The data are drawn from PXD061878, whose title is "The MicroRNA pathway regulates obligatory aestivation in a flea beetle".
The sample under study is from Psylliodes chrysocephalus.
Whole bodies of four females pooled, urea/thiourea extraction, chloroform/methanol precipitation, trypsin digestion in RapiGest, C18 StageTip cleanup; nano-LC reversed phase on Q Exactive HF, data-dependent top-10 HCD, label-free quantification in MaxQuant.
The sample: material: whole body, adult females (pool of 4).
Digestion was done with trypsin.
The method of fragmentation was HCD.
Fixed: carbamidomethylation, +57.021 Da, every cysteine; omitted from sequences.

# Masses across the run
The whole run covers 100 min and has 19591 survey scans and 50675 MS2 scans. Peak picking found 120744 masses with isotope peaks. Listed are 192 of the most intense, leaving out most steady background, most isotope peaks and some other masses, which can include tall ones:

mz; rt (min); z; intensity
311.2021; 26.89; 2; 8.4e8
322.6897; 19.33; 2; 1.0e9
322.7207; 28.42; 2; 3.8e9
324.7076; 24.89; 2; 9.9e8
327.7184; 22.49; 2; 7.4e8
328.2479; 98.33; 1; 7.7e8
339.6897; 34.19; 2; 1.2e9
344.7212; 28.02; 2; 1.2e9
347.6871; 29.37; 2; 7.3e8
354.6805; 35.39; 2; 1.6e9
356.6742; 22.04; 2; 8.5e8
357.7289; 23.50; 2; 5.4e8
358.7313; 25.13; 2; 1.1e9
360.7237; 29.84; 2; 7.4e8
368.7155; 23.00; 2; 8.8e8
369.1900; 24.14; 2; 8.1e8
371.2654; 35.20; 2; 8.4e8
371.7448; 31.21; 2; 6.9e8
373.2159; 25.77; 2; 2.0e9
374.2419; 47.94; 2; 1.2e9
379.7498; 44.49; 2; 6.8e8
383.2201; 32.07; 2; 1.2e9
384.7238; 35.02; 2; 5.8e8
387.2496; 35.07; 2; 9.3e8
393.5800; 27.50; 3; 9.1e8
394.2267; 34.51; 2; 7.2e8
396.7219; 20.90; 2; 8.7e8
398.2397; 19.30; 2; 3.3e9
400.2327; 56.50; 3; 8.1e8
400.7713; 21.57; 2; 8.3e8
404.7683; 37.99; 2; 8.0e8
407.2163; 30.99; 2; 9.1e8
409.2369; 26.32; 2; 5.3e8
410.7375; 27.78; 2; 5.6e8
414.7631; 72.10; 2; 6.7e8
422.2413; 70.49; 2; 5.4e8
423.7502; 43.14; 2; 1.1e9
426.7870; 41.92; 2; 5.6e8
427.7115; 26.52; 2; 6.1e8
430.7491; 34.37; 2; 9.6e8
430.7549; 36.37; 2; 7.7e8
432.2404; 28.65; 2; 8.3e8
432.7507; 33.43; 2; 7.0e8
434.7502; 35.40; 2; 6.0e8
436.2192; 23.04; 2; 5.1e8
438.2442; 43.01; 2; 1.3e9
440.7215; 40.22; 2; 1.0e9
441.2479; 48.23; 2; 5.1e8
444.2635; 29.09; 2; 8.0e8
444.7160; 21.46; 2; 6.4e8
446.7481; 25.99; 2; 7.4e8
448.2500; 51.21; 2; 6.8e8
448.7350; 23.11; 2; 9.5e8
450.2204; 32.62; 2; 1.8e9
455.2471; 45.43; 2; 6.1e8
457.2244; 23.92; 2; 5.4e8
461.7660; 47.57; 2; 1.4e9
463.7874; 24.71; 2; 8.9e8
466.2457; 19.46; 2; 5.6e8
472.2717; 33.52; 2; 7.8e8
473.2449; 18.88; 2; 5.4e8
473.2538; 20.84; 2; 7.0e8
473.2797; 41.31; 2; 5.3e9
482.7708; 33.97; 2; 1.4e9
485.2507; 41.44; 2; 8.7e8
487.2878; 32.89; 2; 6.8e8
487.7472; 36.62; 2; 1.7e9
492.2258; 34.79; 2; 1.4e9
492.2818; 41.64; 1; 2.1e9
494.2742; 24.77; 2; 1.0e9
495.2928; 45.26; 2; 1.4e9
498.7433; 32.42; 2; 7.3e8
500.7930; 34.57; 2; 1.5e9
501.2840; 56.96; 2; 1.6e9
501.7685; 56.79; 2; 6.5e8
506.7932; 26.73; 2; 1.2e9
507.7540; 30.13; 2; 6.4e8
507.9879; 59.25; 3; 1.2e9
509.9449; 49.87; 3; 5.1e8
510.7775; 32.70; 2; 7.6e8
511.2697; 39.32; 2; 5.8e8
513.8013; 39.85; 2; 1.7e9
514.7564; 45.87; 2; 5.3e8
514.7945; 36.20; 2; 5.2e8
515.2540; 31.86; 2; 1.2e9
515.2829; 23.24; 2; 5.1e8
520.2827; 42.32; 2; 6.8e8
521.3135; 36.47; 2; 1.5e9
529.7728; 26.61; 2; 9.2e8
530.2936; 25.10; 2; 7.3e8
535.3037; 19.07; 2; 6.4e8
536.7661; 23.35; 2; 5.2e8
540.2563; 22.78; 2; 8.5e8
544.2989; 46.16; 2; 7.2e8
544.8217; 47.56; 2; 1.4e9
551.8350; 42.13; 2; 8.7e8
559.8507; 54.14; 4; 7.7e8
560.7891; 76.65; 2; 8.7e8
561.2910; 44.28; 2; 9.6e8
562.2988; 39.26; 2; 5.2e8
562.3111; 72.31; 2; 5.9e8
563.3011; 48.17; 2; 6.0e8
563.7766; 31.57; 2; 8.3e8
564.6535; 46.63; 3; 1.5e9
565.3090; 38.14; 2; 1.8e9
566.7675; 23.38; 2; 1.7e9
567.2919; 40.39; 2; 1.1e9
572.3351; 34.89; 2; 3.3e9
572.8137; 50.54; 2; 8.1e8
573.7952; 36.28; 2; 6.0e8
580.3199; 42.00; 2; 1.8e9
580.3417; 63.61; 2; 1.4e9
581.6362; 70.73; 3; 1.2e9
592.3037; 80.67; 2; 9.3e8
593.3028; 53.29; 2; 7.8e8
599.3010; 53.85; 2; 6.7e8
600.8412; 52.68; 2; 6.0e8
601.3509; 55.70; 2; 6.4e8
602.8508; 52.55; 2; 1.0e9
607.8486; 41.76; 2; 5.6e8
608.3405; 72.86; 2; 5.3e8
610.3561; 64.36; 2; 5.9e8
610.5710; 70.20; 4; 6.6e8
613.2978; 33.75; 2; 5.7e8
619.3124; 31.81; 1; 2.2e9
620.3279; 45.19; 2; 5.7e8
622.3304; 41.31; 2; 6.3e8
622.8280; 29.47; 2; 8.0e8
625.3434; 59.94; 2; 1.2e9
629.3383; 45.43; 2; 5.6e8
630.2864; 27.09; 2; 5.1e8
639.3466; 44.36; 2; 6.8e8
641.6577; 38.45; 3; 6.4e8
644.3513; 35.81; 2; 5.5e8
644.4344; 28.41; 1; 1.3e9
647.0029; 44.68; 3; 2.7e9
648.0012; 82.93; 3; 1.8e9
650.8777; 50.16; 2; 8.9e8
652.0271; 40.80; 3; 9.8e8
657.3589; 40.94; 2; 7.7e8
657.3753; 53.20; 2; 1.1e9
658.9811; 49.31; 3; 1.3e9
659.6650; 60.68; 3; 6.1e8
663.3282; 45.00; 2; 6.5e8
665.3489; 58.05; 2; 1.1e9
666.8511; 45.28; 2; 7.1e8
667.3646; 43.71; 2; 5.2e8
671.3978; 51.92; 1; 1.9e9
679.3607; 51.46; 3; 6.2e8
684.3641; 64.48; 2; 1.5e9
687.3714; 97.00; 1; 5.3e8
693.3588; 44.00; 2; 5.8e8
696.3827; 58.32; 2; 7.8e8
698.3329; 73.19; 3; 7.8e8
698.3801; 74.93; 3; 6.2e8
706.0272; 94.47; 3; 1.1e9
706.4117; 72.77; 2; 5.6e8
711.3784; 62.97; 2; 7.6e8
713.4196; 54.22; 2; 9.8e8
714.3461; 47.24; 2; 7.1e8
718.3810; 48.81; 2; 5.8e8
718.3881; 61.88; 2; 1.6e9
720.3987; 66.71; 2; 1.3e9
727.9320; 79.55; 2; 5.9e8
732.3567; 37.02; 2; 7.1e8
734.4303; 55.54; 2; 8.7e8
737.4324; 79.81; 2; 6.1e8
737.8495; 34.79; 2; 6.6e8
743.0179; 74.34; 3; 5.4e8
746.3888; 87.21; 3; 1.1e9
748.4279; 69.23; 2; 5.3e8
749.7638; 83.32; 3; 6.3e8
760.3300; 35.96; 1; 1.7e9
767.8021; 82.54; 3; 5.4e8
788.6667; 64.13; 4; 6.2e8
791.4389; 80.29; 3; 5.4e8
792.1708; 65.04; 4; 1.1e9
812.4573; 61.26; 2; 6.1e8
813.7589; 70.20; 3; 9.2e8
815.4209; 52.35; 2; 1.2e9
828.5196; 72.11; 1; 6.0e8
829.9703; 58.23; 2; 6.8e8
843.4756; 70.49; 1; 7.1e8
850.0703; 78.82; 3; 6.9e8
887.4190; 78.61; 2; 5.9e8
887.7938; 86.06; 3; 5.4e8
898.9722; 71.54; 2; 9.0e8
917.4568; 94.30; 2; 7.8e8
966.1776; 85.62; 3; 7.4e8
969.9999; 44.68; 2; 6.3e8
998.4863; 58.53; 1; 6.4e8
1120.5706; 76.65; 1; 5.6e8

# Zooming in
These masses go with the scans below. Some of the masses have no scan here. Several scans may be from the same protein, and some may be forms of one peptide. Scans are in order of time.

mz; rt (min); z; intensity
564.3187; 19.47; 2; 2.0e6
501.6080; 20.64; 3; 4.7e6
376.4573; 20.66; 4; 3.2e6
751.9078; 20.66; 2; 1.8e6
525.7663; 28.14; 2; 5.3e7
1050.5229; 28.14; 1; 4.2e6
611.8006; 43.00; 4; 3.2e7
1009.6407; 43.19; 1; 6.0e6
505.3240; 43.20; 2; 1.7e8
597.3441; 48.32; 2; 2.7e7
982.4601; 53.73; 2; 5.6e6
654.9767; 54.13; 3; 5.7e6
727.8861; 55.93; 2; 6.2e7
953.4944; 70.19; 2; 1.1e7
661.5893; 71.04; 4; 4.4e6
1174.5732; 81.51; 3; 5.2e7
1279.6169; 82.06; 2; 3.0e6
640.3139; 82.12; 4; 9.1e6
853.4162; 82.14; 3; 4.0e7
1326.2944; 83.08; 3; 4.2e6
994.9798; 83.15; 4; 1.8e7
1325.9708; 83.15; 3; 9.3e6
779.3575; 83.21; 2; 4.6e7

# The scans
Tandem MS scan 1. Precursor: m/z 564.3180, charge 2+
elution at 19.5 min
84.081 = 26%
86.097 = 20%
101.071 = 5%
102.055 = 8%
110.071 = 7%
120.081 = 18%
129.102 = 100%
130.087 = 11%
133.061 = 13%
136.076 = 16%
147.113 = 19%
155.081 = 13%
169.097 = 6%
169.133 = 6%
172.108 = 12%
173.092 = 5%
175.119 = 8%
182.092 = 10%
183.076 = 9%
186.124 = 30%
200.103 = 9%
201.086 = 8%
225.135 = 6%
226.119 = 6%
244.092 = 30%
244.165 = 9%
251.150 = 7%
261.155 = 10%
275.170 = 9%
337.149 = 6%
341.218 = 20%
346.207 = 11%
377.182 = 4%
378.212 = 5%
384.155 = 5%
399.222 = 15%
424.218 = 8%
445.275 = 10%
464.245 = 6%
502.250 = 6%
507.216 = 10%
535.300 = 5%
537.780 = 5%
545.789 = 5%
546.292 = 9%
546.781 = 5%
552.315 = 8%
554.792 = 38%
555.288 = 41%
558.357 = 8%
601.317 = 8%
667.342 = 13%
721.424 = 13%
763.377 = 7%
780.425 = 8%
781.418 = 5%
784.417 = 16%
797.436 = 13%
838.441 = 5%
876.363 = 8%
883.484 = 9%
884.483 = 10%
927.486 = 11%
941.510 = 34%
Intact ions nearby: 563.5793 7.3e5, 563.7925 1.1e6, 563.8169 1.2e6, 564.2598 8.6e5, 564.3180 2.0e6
Fragment assignments:
147.113: y1 +K
275.170: y3 +GA
346.207: y4 +A
445.275: y5 +V
558.357: y6 +I
721.424: y7 +Y
884.483: y8 +Y
941.510: y9 +G
535.300: y10^2 +K
186.124: b2 +GK
781.418: b7
129.102: y1-H2O
130.087: y1-NH3
169.097: b2-NH3
225.135: b3-H2O
226.119: b3-NH3
200.103: AGA internal
341.218: IVAG internal
384.155: GYY internal
84.081: imm K-NH3
86.097: imm L/I
136.076: imm Y
Best hit: GKGYYIVAGAK as its M+1 isotope
How sure: very high

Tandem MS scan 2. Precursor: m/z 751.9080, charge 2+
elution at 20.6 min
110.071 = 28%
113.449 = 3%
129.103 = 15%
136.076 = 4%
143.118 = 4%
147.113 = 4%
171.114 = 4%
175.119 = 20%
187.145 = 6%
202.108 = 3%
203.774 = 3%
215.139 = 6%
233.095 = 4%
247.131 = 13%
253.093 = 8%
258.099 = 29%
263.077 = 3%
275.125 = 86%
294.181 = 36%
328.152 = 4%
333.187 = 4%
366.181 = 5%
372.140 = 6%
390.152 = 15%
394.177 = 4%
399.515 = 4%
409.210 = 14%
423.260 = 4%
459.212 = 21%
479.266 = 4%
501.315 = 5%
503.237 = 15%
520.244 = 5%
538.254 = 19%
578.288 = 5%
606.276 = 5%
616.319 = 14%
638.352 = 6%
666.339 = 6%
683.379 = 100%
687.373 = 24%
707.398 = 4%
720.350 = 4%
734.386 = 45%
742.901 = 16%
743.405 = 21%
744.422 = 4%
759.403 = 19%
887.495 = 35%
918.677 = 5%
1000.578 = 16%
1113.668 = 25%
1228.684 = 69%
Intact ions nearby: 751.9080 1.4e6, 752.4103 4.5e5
Fragment assignments:
175.119: y1 +R
501.315: y5
759.403: y7 +EE
887.495: y8 +K
1000.578: y9 +I
1113.668: y10 +L
1228.684: y11 +D
683.379: y12^2 +H
275.125: b2 +HH
390.152: b3 +D
503.237: b4 +L
616.319: b5 +I
744.422: b6 +K
372.140: b3-H2O
247.131: a2
742.901: p-H2O^2
253.093: HD internal
366.181: HDL internal
110.071: imm H
743.405: p-H2O^2 isotope
Best hit: HHDLIKEEALAAR
How sure: very high

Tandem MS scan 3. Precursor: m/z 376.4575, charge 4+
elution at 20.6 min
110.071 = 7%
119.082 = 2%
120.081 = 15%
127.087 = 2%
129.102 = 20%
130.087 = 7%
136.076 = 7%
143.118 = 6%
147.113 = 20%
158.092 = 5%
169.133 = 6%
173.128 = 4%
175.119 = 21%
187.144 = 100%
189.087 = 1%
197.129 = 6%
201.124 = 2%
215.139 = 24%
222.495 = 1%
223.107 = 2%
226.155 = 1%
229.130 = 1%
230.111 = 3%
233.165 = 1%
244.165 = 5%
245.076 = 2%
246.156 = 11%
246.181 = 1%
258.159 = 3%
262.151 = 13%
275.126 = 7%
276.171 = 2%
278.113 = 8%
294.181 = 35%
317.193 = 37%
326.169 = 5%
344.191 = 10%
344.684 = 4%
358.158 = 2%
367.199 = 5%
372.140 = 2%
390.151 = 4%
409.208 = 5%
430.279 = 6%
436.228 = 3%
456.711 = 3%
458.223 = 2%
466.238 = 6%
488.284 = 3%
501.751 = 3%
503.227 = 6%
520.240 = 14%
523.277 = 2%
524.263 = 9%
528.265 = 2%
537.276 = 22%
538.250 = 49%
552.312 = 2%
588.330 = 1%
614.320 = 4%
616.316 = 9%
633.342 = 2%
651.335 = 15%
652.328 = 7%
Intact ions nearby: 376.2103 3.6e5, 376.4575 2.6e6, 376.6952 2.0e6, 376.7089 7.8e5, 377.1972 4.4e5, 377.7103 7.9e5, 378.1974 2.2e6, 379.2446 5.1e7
Same neutral mass as scan 2, in a different charge state and at about the same time. Shared peaks include scan 2's b2, b3, b4, b5 and y1.
Fragment assignments:
175.119: y1 +R
246.156: y2 +A
317.193: y3 +A
430.279: y4 +L
275.126: b2 +HH
390.151: b3 +D
503.227: b4 +L
616.316: b5 +I
501.751: b8^2 +KEE
537.276: b9^2 +A
158.092: y1-NH3
229.130: y2-NH3
372.140: b3-H2O
528.265: b9-H2O^2
458.223: KEEA internal
110.071: imm H
Best hit: HHDLIKEEALAAR
How sure: very high

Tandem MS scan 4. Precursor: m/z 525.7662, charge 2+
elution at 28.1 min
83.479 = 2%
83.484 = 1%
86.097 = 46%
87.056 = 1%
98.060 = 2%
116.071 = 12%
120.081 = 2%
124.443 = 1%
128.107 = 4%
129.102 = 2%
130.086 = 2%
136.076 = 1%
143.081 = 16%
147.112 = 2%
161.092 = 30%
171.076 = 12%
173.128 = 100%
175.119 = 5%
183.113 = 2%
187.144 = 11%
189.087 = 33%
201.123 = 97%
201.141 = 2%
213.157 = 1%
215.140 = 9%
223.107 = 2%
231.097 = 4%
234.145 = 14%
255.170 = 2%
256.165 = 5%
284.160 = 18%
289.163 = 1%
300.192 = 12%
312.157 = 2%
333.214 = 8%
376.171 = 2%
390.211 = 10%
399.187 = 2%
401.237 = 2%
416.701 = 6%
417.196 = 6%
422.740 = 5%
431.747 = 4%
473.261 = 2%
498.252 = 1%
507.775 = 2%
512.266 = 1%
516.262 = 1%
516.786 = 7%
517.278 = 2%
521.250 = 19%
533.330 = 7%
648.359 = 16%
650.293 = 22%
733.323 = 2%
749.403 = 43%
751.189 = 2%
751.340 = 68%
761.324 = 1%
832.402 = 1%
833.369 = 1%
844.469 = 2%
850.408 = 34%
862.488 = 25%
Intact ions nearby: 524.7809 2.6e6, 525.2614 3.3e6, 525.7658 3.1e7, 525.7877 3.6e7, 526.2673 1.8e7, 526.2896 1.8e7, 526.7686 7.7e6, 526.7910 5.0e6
Fragment assignments:
175.119: y1 +R
289.163: y2 +N
390.211: y3 +T
521.250: y4 +M
650.293: y5 +E
751.340: y6 +T
376.171: y6^2
850.408: y7 +V
201.123: b2 +SL
300.192: b3 +V
401.237: b4 +T
733.323: y6-H2O
832.402: y7-H2O
416.701: y7-H2O^2
417.196: y7-NH3^2
183.113: b2-H2O
173.128: a2
213.157: LV internal
231.097: TE internal
86.097: imm L/I
87.056: imm N
Best hit: SLVTEMTNR
How sure: very high
Likely interfering peptide: STLTDSLVSK, 2+, precursor 525.79. Ions: y1 147.112, b2 189.087, y2 234.145, y3 333.214, y5 533.330, y6 648.359, y7 749.403, y8 862.488

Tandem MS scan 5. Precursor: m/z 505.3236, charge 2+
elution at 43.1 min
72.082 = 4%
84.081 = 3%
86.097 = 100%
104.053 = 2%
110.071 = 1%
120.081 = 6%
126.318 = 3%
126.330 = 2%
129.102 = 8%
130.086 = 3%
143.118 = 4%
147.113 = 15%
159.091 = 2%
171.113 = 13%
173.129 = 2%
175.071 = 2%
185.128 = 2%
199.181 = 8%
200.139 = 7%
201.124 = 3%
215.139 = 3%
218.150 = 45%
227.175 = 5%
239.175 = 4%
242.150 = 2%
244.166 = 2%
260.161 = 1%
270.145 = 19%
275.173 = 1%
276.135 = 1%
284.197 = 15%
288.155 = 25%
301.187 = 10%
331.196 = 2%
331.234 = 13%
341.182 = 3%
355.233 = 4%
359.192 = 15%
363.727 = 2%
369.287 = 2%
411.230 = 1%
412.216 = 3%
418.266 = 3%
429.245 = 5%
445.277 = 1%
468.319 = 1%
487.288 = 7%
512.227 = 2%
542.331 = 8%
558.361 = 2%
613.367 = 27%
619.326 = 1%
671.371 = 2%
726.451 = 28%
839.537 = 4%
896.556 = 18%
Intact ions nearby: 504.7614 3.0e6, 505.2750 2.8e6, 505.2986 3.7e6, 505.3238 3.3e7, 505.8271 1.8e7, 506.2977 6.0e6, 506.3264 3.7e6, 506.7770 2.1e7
Fragment assignments:
147.113: y1 +K
244.166: y2 +P
301.187: y3 +G
429.245: y4 +Q
542.331: y5 +I
613.367: y6 +A
726.451: y7 +L
363.727: y7^2
839.537: y8 +I
896.556: y9 +G
171.113: b2 +IG
284.197: b3 +I
468.319: b5 +LA
129.102: y1-H2O
130.086: y1-NH3
412.216: y4-NH3
143.118: a2
185.128: LA internal
199.181: IL-CO internal
227.175: IL internal
242.150: IQ internal
355.233: GILA internal
84.081: imm K-NH3
86.097: imm L/I
Best hit: IGILAIQGPK
How sure: very high

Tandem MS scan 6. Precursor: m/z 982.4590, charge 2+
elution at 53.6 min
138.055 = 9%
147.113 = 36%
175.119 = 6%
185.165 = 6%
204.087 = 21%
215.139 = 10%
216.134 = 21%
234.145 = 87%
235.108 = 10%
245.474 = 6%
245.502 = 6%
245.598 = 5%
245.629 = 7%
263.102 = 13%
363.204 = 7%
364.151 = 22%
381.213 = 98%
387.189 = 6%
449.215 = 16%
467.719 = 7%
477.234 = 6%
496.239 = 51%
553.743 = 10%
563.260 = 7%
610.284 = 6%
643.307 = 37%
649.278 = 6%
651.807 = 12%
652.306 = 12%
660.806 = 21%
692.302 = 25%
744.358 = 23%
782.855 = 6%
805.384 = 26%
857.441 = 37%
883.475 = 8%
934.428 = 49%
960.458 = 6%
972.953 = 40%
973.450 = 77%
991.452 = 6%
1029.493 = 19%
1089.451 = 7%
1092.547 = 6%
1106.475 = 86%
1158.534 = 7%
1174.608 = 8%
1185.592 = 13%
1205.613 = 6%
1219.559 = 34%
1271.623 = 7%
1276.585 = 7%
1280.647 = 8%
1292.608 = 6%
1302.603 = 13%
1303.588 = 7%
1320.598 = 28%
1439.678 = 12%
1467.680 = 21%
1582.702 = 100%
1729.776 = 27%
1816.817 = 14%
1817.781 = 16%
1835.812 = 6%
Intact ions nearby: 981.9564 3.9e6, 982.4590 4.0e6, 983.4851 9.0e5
Fragment assignments:
147.113: y1 +K
234.145: y2 +S
381.213: y3 +F
496.239: y4 +D
643.307: y5 +F
744.358: y6 +T
857.441: y7 +L
1029.493: y9 +GD
1158.534: y10 +E
1271.623: y11 +L
449.215: b3 +RYE
563.260: b4 +N
692.302: b5 +E
805.384: b6 +L
934.428: b7 +E
991.452: b8 +G
1106.475: b9 +D
553.743: b9^2
1219.559: b10 +L
610.284: b10^2
1320.598: b11 +T
660.806: b11^2
1467.680: b12 +F
1582.702: b13 +D
1729.776: b14 +F
1816.817: b15 +S
216.134: y2-H2O
363.204: y3-H2O
1089.451: b9-NH3
1302.603: b11-H2O
1303.588: b11-NH3
651.807: b11-H2O^2
782.855: b13-H2O^2
1292.608: a11
1439.678: a12
972.953: p-H2O^2
973.450: p-NH3^2
215.139: LT internal
235.108: FS internal
263.102: FD internal
364.151: TFD internal
387.189: GDLT internal
477.234: DLTF internal
652.306: b11-H2O^2 isotope
Best hit: RYENELEGDLTFDFSK as its M+1 isotope
How sure: very high

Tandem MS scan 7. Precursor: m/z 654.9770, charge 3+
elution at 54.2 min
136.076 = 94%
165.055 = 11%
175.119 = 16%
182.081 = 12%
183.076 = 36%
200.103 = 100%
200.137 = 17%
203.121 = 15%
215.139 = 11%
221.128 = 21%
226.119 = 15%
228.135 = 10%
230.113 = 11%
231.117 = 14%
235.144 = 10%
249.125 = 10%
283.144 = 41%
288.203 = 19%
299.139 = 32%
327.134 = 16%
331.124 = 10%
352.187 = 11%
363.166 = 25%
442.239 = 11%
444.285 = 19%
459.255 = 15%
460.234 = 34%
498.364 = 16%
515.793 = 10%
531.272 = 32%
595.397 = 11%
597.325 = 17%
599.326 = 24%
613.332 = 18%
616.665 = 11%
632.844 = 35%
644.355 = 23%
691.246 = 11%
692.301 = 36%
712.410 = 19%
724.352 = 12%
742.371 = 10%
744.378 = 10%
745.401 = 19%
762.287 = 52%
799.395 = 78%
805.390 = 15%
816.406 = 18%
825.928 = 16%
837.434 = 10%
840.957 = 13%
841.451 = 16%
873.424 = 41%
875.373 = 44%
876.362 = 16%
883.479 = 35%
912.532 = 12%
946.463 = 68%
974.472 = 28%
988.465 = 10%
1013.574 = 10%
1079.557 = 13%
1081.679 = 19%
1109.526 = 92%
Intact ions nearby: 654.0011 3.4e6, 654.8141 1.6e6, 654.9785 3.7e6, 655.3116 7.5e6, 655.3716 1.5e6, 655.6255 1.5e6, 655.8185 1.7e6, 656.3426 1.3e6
Fragment assignments: -
Best hit: unidentified

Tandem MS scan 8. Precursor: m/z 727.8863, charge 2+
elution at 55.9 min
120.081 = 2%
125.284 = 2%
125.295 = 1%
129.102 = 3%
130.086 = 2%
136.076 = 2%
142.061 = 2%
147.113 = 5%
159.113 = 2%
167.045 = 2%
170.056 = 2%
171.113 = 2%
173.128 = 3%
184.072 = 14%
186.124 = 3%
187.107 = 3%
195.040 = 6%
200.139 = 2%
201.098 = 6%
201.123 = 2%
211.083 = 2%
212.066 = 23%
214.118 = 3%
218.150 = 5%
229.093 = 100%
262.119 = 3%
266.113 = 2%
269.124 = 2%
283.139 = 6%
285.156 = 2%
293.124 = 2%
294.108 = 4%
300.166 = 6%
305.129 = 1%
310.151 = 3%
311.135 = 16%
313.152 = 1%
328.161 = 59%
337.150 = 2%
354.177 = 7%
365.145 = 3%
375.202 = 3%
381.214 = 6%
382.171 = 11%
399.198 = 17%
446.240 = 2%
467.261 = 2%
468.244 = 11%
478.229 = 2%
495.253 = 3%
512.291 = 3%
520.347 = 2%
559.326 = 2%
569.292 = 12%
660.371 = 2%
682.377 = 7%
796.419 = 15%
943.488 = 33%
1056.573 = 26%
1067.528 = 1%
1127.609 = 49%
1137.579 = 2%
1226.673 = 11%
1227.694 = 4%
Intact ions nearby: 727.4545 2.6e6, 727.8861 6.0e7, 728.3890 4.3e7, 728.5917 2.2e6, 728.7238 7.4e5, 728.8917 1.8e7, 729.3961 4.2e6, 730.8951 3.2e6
Fragment assignments:
147.113: y1 +K
218.150: y2 +A
381.214: y3 +Y
468.244: y4 +S
569.292: y5 +T
682.377: y6 +L
796.419: y7 +N
943.488: y8 +F
1056.573: y9 +L
1127.609: y10 +A
1226.673: y11 +V
229.093: b2 +NN
328.161: b3 +V
399.198: b4 +A
129.102: y1-H2O
130.086: y1-NH3
200.139: y2-H2O
201.123: y2-NH3
211.083: b2-H2O
212.066: b2-NH3
310.151: b3-H2O
311.135: b3-NH3
382.171: b4-NH3
495.253: b5-NH3
201.098: a2
300.166: a3
171.113: VA internal
186.124: NV-CO internal
214.118: NV internal
262.119: FN internal
285.156: NVA internal
375.202: LFN internal
446.240: ALFN internal
120.081: imm F
136.076: imm Y
Best hit: NNVALFNLTSYAK
How sure: very high

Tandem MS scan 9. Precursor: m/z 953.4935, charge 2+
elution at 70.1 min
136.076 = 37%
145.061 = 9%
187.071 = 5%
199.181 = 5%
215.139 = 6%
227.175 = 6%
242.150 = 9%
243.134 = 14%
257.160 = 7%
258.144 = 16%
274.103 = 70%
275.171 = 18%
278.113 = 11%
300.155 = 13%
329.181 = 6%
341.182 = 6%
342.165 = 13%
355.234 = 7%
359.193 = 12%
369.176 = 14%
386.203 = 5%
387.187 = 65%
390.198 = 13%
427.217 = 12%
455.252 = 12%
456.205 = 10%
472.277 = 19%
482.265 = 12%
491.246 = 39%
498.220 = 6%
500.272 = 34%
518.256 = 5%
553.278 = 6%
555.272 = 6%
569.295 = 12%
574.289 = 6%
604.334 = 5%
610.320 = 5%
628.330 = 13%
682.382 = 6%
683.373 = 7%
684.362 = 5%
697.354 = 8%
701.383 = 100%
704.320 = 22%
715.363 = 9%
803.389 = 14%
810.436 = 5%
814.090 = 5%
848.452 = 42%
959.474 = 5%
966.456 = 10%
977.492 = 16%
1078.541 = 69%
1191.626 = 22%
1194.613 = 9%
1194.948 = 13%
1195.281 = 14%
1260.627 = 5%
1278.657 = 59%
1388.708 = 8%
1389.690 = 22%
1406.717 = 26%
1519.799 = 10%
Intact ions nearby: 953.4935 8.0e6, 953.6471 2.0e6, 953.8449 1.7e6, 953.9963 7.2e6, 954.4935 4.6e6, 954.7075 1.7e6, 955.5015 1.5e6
Fragment assignments:
275.171: y2 +QK
390.198: y3 +D
491.246: y4 +T
604.334: y5 +I
701.383: y6 +P
848.452: y7 +F
977.492: y8 +E
1078.541: y9 +T
1191.626: y10 +I
1278.657: y11 +S
1406.717: y12 +Q
1519.799: y13 +L
145.061: b2 +SG
274.103: b3 +E
387.187: b4 +L
500.272: b5 +L
628.330: b6 +Q
715.363: b7 +S
257.160: y2-H2O
258.144: y2-NH3
683.373: y6-H2O
684.362: y6-NH3
1388.708: y12-H2O
1389.690: y12-NH3
369.176: b4-H2O
482.265: b5-H2O
610.320: b6-H2O
697.354: b7-H2O
810.436: b8-H2O
359.193: a4
472.277: a5
187.071: GE internal
199.181: LL-CO internal
215.139: IT internal
227.175: LL internal
242.150: LQ internal
243.134: EL internal
300.155: GEL internal
329.181: LQS internal
355.234: LLQ internal
427.217: PITD internal
Best hit: SGELLQSITEFPITDQK
How sure: very high

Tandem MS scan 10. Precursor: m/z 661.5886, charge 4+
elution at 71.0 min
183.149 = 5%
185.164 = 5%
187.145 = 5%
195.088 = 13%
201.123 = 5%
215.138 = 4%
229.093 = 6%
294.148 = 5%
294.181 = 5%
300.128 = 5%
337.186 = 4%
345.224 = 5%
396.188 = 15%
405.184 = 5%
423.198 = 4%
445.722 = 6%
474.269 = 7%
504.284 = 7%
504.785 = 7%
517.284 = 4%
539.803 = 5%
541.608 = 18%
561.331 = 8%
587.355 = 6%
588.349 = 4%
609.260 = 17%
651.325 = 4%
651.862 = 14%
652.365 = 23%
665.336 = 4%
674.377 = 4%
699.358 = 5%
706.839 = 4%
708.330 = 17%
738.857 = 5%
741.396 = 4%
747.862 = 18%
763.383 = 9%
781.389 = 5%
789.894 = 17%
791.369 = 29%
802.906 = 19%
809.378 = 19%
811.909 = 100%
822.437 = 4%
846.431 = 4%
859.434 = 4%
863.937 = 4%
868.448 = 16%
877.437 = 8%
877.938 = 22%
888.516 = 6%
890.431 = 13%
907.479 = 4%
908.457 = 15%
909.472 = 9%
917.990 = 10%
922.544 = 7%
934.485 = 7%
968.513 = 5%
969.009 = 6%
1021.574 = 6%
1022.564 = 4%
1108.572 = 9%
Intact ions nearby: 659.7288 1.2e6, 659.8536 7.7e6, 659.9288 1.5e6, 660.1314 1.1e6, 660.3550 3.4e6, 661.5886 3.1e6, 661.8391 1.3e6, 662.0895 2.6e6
Fragment assignments:
294.181: y2 +FK
706.839: y13^2
763.383: y14^2 +L
811.909: y15^2 +P
868.448: y16^2 +I
917.990: y17^2 +V
968.513: y18^2 +T
195.088: b2 +GH
423.198: b4 +VE
609.260: b6 +AD
708.330: b7 +V
809.378: b8 +T
908.457: b9 +V
802.906: y15-H2O^2
909.472: y17-NH3^2
405.184: b4-H2O
791.369: b8-H2O
396.188: b8-H2O^2
890.431: b9-H2O
445.722: b9-H2O^2
781.389: a8
187.145: TL-CO internal
201.123: VT internal
215.138: TL internal
969.009: y18^2 isotope
Best hit: GHVEADVTVIPLEEGQGTLVGPIFK with a calcium ion in place of two protons (+37.947 Da) (unlocalised)
How sure: low

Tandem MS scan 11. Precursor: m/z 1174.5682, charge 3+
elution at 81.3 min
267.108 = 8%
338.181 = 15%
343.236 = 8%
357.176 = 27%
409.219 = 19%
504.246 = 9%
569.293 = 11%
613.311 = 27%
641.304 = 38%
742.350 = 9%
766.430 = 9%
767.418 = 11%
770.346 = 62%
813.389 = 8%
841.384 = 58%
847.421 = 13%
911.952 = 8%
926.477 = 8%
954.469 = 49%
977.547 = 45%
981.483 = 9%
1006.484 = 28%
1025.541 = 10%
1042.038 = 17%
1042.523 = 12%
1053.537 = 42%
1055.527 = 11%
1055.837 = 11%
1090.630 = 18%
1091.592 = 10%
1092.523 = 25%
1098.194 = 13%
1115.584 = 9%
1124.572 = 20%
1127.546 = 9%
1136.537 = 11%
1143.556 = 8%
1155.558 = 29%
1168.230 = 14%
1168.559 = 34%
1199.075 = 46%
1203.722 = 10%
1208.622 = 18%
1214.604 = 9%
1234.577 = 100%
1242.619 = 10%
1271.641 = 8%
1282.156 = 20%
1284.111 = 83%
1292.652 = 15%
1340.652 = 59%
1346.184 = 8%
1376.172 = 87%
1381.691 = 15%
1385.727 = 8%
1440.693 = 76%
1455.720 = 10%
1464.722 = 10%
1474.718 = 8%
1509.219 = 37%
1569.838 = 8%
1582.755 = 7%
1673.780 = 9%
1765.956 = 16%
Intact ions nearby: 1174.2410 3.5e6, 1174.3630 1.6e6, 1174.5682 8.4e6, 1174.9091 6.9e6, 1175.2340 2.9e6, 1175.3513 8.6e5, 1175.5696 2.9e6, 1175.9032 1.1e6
Fragment assignments:
813.389: y6
981.483: y8 +PA
569.293: y9^2 +R
847.421: y14^2
911.952: y15^2 +E
1155.558: y20^2
1199.075: y21^2 +S
1234.577: y22^2 +A
1284.111: y23^2 +V
1340.652: y24^2 +L
1376.172: y25^2 +A
1440.693: y26^2 +E
1509.219: y27^2 +H
1582.755: y28^2 +F
1098.194: y29^3 +Q
1136.537: y30^3 +D
357.176: b3 +IDQ
504.246: b4 +F
641.304: b5 +H
770.346: b6 +E
841.384: b7 +A
954.469: b8 +L
1053.537: b9 +V
1124.572: b10 +A
1006.484: b19^2
1673.780: b30^2
613.311: a5
742.350: a6
926.477: a8
1025.541: a9
1168.230: p-H2O^3
1168.559: p-NH3^3
267.108: HE internal
Best hit: IDQFHEALVASGAVMEEALGWERPAYFVNDR as its M+1 isotope
How sure: very high

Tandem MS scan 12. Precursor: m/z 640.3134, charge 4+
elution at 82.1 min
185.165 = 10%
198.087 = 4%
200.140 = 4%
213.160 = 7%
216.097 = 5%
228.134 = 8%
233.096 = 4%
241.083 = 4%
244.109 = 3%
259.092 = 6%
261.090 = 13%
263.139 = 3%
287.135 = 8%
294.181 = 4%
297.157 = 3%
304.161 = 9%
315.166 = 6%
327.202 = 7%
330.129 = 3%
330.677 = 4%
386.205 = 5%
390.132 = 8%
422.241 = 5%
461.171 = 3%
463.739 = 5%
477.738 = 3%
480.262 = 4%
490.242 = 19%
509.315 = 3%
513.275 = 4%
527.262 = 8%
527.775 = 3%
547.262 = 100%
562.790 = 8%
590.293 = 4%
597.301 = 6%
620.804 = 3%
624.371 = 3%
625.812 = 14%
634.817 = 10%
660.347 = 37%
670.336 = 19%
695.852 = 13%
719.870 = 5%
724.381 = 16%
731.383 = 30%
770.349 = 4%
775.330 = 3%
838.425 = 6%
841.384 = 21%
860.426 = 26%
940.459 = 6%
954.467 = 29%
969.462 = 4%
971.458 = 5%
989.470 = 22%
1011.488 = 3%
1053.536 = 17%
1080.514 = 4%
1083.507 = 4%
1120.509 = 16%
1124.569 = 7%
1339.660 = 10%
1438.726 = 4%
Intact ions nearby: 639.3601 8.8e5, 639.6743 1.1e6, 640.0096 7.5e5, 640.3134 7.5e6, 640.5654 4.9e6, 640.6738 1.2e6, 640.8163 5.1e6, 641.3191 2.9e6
Fragment assignments:
304.161: y2 +ER
490.242: y3 +W
547.262: y4 +G
660.347: y5 +L
330.677: y5^2
731.383: y6 +A
860.426: y7 +E
989.470: y8 +E
1120.509: y9 +M
770.349: b6
841.384: b7 +A
954.467: b8 +L
477.738: b8^2
1053.536: b9 +V
1124.569: b10 +A
562.790: b10^2
634.817: b12^2 +SG
1339.660: b13 +A
670.336: b13^2
1438.726: b14 +V
719.870: b14^2
287.135: y2-NH3
971.458: y8-H2O
597.301: b11-H2O^2
625.812: b12-H2O^2
185.165: LV-CO internal
198.087: ASG-H2O internal
213.160: LV internal
216.097: ASG internal
228.134: GAV internal
233.096: ME-CO internal
241.083: EE-H2O internal
244.109: GW internal
259.092: EE internal
261.090: ME internal
315.166: VASG internal
330.129: EEA internal
390.132: MEE internal
461.171: MEEA internal
Best hit: IDQFHEALVASGAVMEEALGWER
How sure: very high

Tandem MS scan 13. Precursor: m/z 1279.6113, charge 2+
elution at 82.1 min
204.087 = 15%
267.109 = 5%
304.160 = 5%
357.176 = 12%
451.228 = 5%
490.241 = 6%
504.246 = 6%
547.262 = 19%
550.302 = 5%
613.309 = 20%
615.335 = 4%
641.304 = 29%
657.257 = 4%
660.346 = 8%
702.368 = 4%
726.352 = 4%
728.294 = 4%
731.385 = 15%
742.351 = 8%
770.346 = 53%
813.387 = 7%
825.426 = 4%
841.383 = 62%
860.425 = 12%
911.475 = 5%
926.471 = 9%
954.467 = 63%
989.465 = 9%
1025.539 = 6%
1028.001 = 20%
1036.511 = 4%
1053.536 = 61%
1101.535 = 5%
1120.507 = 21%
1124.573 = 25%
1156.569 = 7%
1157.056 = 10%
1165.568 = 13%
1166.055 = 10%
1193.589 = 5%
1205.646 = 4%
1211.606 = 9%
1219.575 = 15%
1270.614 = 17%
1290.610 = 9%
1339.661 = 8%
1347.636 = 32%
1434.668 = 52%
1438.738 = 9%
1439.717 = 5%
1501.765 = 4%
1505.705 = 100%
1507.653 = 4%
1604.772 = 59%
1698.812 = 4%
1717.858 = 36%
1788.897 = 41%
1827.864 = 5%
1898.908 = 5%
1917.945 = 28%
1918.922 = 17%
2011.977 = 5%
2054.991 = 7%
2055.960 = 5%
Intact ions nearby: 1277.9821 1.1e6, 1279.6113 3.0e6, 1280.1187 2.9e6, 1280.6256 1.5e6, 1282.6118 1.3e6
The same neutral mass as scan 12, in a different charge state and at about the same time. Shared peaks include that scan's y2, y3, y4, y5, y6, y7, y8 and y9.
Fragment assignments:
304.160: y2 +ER
490.241: y3 +W
547.262: y4 +G
660.346: y5 +L
731.385: y6 +A
860.425: y7 +E
989.465: y8 +E
1120.507: y9 +M
1219.575: y10 +V
1290.610: y11 +A
1347.636: y12 +G
1434.668: y13 +S
1505.705: y14 +A
1604.772: y15 +V
1717.858: y16 +L
1788.897: y17 +A
1917.945: y18 +E
2054.991: y19 +H
1028.001: y19^2
1101.535: y20^2 +F
1165.568: y21^2 +Q
357.176: b3 +IDQ
504.246: b4 +F
641.304: b5 +H
770.346: b6 +E
841.383: b7 +A
954.467: b8 +L
1053.536: b9 +V
1124.573: b10 +A
1211.606: b11 +S
1339.661: b13 +GA
1438.738: b14 +V
1698.812: b16 +ME
1827.864: b17 +E
1898.908: b18 +A
2011.977: b19 +L
1156.569: y21-H2O^2
1157.056: y21-NH3^2
1036.511: b9-NH3
1193.589: b11-H2O
613.309: a5
742.351: a6
813.387: a7
926.471: a8
1025.539: a9
1270.614: p-H2O^2
267.109: HE internal
451.228: HEAL internal
Best hit: IDQFHEALVASGAVMEEALGWER
How sure: high

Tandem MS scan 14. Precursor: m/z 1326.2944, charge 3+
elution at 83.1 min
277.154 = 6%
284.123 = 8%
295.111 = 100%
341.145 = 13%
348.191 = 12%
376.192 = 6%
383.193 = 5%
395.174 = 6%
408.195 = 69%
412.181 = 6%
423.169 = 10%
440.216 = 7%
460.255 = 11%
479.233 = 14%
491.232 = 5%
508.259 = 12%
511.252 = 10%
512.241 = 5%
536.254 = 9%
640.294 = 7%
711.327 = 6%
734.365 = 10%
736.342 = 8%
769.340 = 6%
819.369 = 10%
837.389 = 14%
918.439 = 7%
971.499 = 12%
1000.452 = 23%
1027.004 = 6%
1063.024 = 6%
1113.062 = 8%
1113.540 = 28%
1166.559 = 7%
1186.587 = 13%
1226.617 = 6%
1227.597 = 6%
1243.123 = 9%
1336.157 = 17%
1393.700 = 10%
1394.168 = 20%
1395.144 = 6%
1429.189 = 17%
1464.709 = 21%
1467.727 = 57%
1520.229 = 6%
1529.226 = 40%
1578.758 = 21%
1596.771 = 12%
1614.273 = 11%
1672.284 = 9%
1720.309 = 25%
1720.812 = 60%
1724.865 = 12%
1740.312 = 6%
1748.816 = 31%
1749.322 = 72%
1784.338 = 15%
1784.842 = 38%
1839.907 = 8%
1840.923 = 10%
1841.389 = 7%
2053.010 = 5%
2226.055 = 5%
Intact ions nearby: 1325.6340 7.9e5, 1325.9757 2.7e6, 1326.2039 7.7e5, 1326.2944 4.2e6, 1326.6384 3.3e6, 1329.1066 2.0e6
Fragment assignments:
376.192: y3 +NSR
736.342: y6 +CSL
837.389: y7 +T
1000.452: y8 +Y
1113.540: y9 +I
1226.617: y10 +I
1467.727: y13 +PGS
734.365: y13^2
1596.771: y14 +E
1724.865: y15 +K
1839.907: y16 +D
2053.010: y18 +NV
1027.004: y18^2
1113.062: y20^2 +TA
1186.587: y21^2 +F
1243.123: y22^2 +L
1336.157: y23^2 +W
1393.700: y24^2 +D
1429.189: y25^2 +A
1464.709: y26^2 +A
1529.226: y27^2 +E
1578.758: y28^2 +V
1614.273: y29^2 +A
1720.309: y31^2 +PD
1748.816: y32^2 +G
1784.338: y33^2 +A
1840.923: y34^2 +L
1227.597: y34^3
295.111: b2 +MY
408.195: b3 +L
479.233: b4 +A
536.254: b5 +G
819.369: b8 +PDA
918.439: b9 +V
1520.229: y27-H2O^2
1740.312: y32-NH3^2
508.259: a5
277.154: YL internal
284.123: PDA internal
341.145: AGPD internal
348.191: YLA internal
383.193: PDAV internal
1720.812: y31^2 isotope
1749.322: y32^2 isotope
1784.842: y33^2 isotope
Best hit: MYLAGPDAVEAADWLFTANVDKEPGSIIYTCSLNSR as its M+2 isotope
How sure: high

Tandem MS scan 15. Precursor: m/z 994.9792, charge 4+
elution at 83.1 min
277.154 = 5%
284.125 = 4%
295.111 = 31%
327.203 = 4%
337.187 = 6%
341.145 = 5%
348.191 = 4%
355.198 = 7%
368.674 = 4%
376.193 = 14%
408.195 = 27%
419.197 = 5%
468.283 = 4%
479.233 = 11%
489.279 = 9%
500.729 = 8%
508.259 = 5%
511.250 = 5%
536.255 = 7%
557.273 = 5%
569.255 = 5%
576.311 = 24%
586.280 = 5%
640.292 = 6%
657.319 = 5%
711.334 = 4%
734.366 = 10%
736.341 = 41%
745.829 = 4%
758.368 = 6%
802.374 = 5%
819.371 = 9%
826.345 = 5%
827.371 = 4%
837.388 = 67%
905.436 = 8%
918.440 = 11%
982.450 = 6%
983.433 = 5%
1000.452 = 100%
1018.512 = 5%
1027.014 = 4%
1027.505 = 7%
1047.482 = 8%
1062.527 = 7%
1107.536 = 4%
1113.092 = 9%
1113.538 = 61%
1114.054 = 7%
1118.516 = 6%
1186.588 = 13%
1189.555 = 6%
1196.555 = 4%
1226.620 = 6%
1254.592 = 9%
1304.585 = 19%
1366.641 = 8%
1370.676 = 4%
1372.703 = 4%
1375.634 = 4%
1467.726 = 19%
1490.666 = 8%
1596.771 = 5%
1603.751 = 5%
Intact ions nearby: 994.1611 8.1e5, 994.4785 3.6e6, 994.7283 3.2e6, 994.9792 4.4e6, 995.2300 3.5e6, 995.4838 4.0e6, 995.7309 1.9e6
Fragment assignments:
376.193: y3 +NSR
489.279: y4 +L
576.311: y5 +S
736.341: y6 +C
368.674: y6^2
837.388: y7 +T
419.197: y7^2
1000.452: y8 +Y
500.729: y8^2
1113.538: y9 +I
557.273: y9^2
1226.620: y10 +I
1370.676: y12 +GS
1467.726: y13 +P
734.366: y13^2
1596.771: y14 +E
1027.014: y18^2
1062.527: y19^2 +A
1186.588: y21^2 +FT
295.111: b2 +MY
408.195: b3 +L
479.233: b4 +A
536.255: b5 +G
819.371: b8 +PDA
918.440: b9 +V
1047.482: b10 +E
1118.516: b11 +A
1189.555: b12 +A
1304.585: b13 +D
1490.666: b14 +W
1603.751: b15 +L
1254.592: b23^2
982.450: y8-H2O
983.433: y8-NH3
1366.641: b26-NH3^2
508.259: a5
277.154: YL internal
284.125: PDA internal
337.187: KEP-H2O internal
341.145: AGPD internal
348.191: YLA internal
355.198: KEP internal
468.283: PGSII internal
Best hit: MYLAGPDAVEAADWLFTANVDKEPGSIIYTCSLNSR as its M+2 isotope
How sure: very high

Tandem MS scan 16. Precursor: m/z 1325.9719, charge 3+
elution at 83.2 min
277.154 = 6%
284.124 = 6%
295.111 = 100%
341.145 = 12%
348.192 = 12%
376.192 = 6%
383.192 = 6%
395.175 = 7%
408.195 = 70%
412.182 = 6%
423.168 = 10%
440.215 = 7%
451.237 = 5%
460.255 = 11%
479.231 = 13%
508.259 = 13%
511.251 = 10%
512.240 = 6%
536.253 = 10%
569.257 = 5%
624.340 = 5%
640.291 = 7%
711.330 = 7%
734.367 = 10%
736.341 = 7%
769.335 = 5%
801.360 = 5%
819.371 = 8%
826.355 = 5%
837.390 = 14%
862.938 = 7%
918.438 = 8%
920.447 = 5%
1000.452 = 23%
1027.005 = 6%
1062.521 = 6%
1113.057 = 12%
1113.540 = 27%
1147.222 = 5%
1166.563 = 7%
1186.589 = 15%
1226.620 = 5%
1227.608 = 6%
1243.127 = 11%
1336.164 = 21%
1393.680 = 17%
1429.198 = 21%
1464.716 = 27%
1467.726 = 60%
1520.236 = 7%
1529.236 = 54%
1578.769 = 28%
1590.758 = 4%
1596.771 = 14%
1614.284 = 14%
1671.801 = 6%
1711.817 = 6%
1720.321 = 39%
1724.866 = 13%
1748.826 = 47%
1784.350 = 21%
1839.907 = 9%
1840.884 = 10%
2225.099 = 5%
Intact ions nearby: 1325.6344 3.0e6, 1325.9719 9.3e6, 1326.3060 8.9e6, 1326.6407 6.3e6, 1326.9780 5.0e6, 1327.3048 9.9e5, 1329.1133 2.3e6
Fragment assignments:
376.192: y3 +NSR
736.341: y6 +CSL
837.390: y7 +T
1000.452: y8 +Y
1113.540: y9 +I
1226.620: y10 +I
1467.726: y13 +PGS
734.367: y13^2
1596.771: y14 +E
1724.866: y15 +K
862.938: y15^2
1839.907: y16 +D
920.447: y16^2
1027.005: y18^2 +NV
1062.521: y19^2 +A
2225.099: y20 +T
1113.057: y20^2
1186.589: y21^2 +F
1243.127: y22^2 +L
1336.164: y23^2 +W
1393.680: y24^2 +D
1429.198: y25^2 +A
1464.716: y26^2 +A
1529.236: y27^2 +E
1578.769: y28^2 +V
1614.284: y29^2 +A
1671.801: y30^2 +D
1720.321: y31^2 +P
1748.826: y32^2 +G
1784.350: y33^2 +A
1840.884: y34^2 +L
1227.608: y34^3
295.111: b2 +MY
408.195: b3 +L
479.231: b4 +A
536.253: b5 +G
819.371: b8 +PDA
918.438: b9 +V
1520.236: y27-H2O^2
1711.817: y31-NH3^2
801.360: b8-H2O
451.237: a4
508.259: a5
277.154: YL internal
284.124: PDA internal
341.145: AGPD internal
348.192: YLA internal
383.192: PDAV internal
Best hit: MYLAGPDAVEAADWLFTANVDKEPGSIIYTCSLNSR as its M+1 isotope
How sure: very high

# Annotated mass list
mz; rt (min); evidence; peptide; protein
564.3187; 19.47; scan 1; GKGYYIVAGAK as its M+1 isotope; Sarcosine dehydrogenase (A0A9P0GBV2)
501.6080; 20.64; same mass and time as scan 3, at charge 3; HHDLIKEEALAAR; Sarcosine dehydrogenase (A0A9P0GBV2)
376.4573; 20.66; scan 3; HHDLIKEEALAAR; Sarcosine dehydrogenase (A0A9P0GBV2)
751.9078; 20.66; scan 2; HHDLIKEEALAAR; Sarcosine dehydrogenase (A0A9P0GBV2)
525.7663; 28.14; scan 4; SLVTEMTNR; Sarcosine dehydrogenase (A0A9P0GBV2)
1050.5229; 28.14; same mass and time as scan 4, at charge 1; SLVTEMTNR; Sarcosine dehydrogenase (A0A9P0GBV2)
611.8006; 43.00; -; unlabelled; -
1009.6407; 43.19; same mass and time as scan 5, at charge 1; IGILAIQGPK; Sarcosine dehydrogenase (A0A9P0GBV2)
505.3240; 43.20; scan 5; IGILAIQGPK; Sarcosine dehydrogenase (A0A9P0GBV2)
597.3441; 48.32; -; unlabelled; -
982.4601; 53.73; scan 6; RYENELEGDLTFDFSK as its M+1 isotope; Sarcosine dehydrogenase (A0A9P0GBV2)
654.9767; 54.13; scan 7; unlabelled; -
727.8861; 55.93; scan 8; NNVALFNLTSYAK; Sarcosine dehydrogenase (A0A9P0GBV2)
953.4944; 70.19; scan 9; SGELLQSITEFPITDQK; Sarcosine dehydrogenase (A0A9P0GBV2)
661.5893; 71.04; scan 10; GHVEADVTVIPLEEGQGTLVGPIFK and a calcium ion in place of two protons (+37.947 Da), position not fixed by the fragments (only a guess); Sarcosine dehydrogenase (A0A9P0GBV2), if the peptide is right
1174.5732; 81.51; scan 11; IDQFHEALVASGAVMEEALGWERPAYFVNDR as its M+1 isotope; Sarcosine dehydrogenase (A0A9P0GBV2)
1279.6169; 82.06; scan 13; IDQFHEALVASGAVMEEALGWER; Sarcosine dehydrogenase (A0A9P0GBV2)
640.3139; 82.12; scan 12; IDQFHEALVASGAVMEEALGWER; Sarcosine dehydrogenase (A0A9P0GBV2)
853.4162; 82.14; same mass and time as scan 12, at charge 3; IDQFHEALVASGAVMEEALGWER; Sarcosine dehydrogenase (A0A9P0GBV2)
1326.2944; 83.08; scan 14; MYLAGPDAVEAADWLFTANVDKEPGSIIYTCSLNSR as its M+2 isotope; Sarcosine dehydrogenase (A0A9P0GBV2)
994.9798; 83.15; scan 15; MYLAGPDAVEAADWLFTANVDKEPGSIIYTCSLNSR as its M+2 isotope; Sarcosine dehydrogenase (A0A9P0GBV2)
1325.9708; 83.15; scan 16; MYLAGPDAVEAADWLFTANVDKEPGSIIYTCSLNSR as its M+1 isotope; Sarcosine dehydrogenase (A0A9P0GBV2)
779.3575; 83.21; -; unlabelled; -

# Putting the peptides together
- Scans 1, 2, 3, 4, 5, 6, 8, 9, 11, 12, 13, 14, 15 and 16: 10 peptides of Sarcosine dehydrogenase (PSYICH_LOCUS4877, A0A9P0GBV2). These scans cover residues 452-482, 504-581, 607-617 and 637-672 of its 894 residues. Scan 10 may belong here too.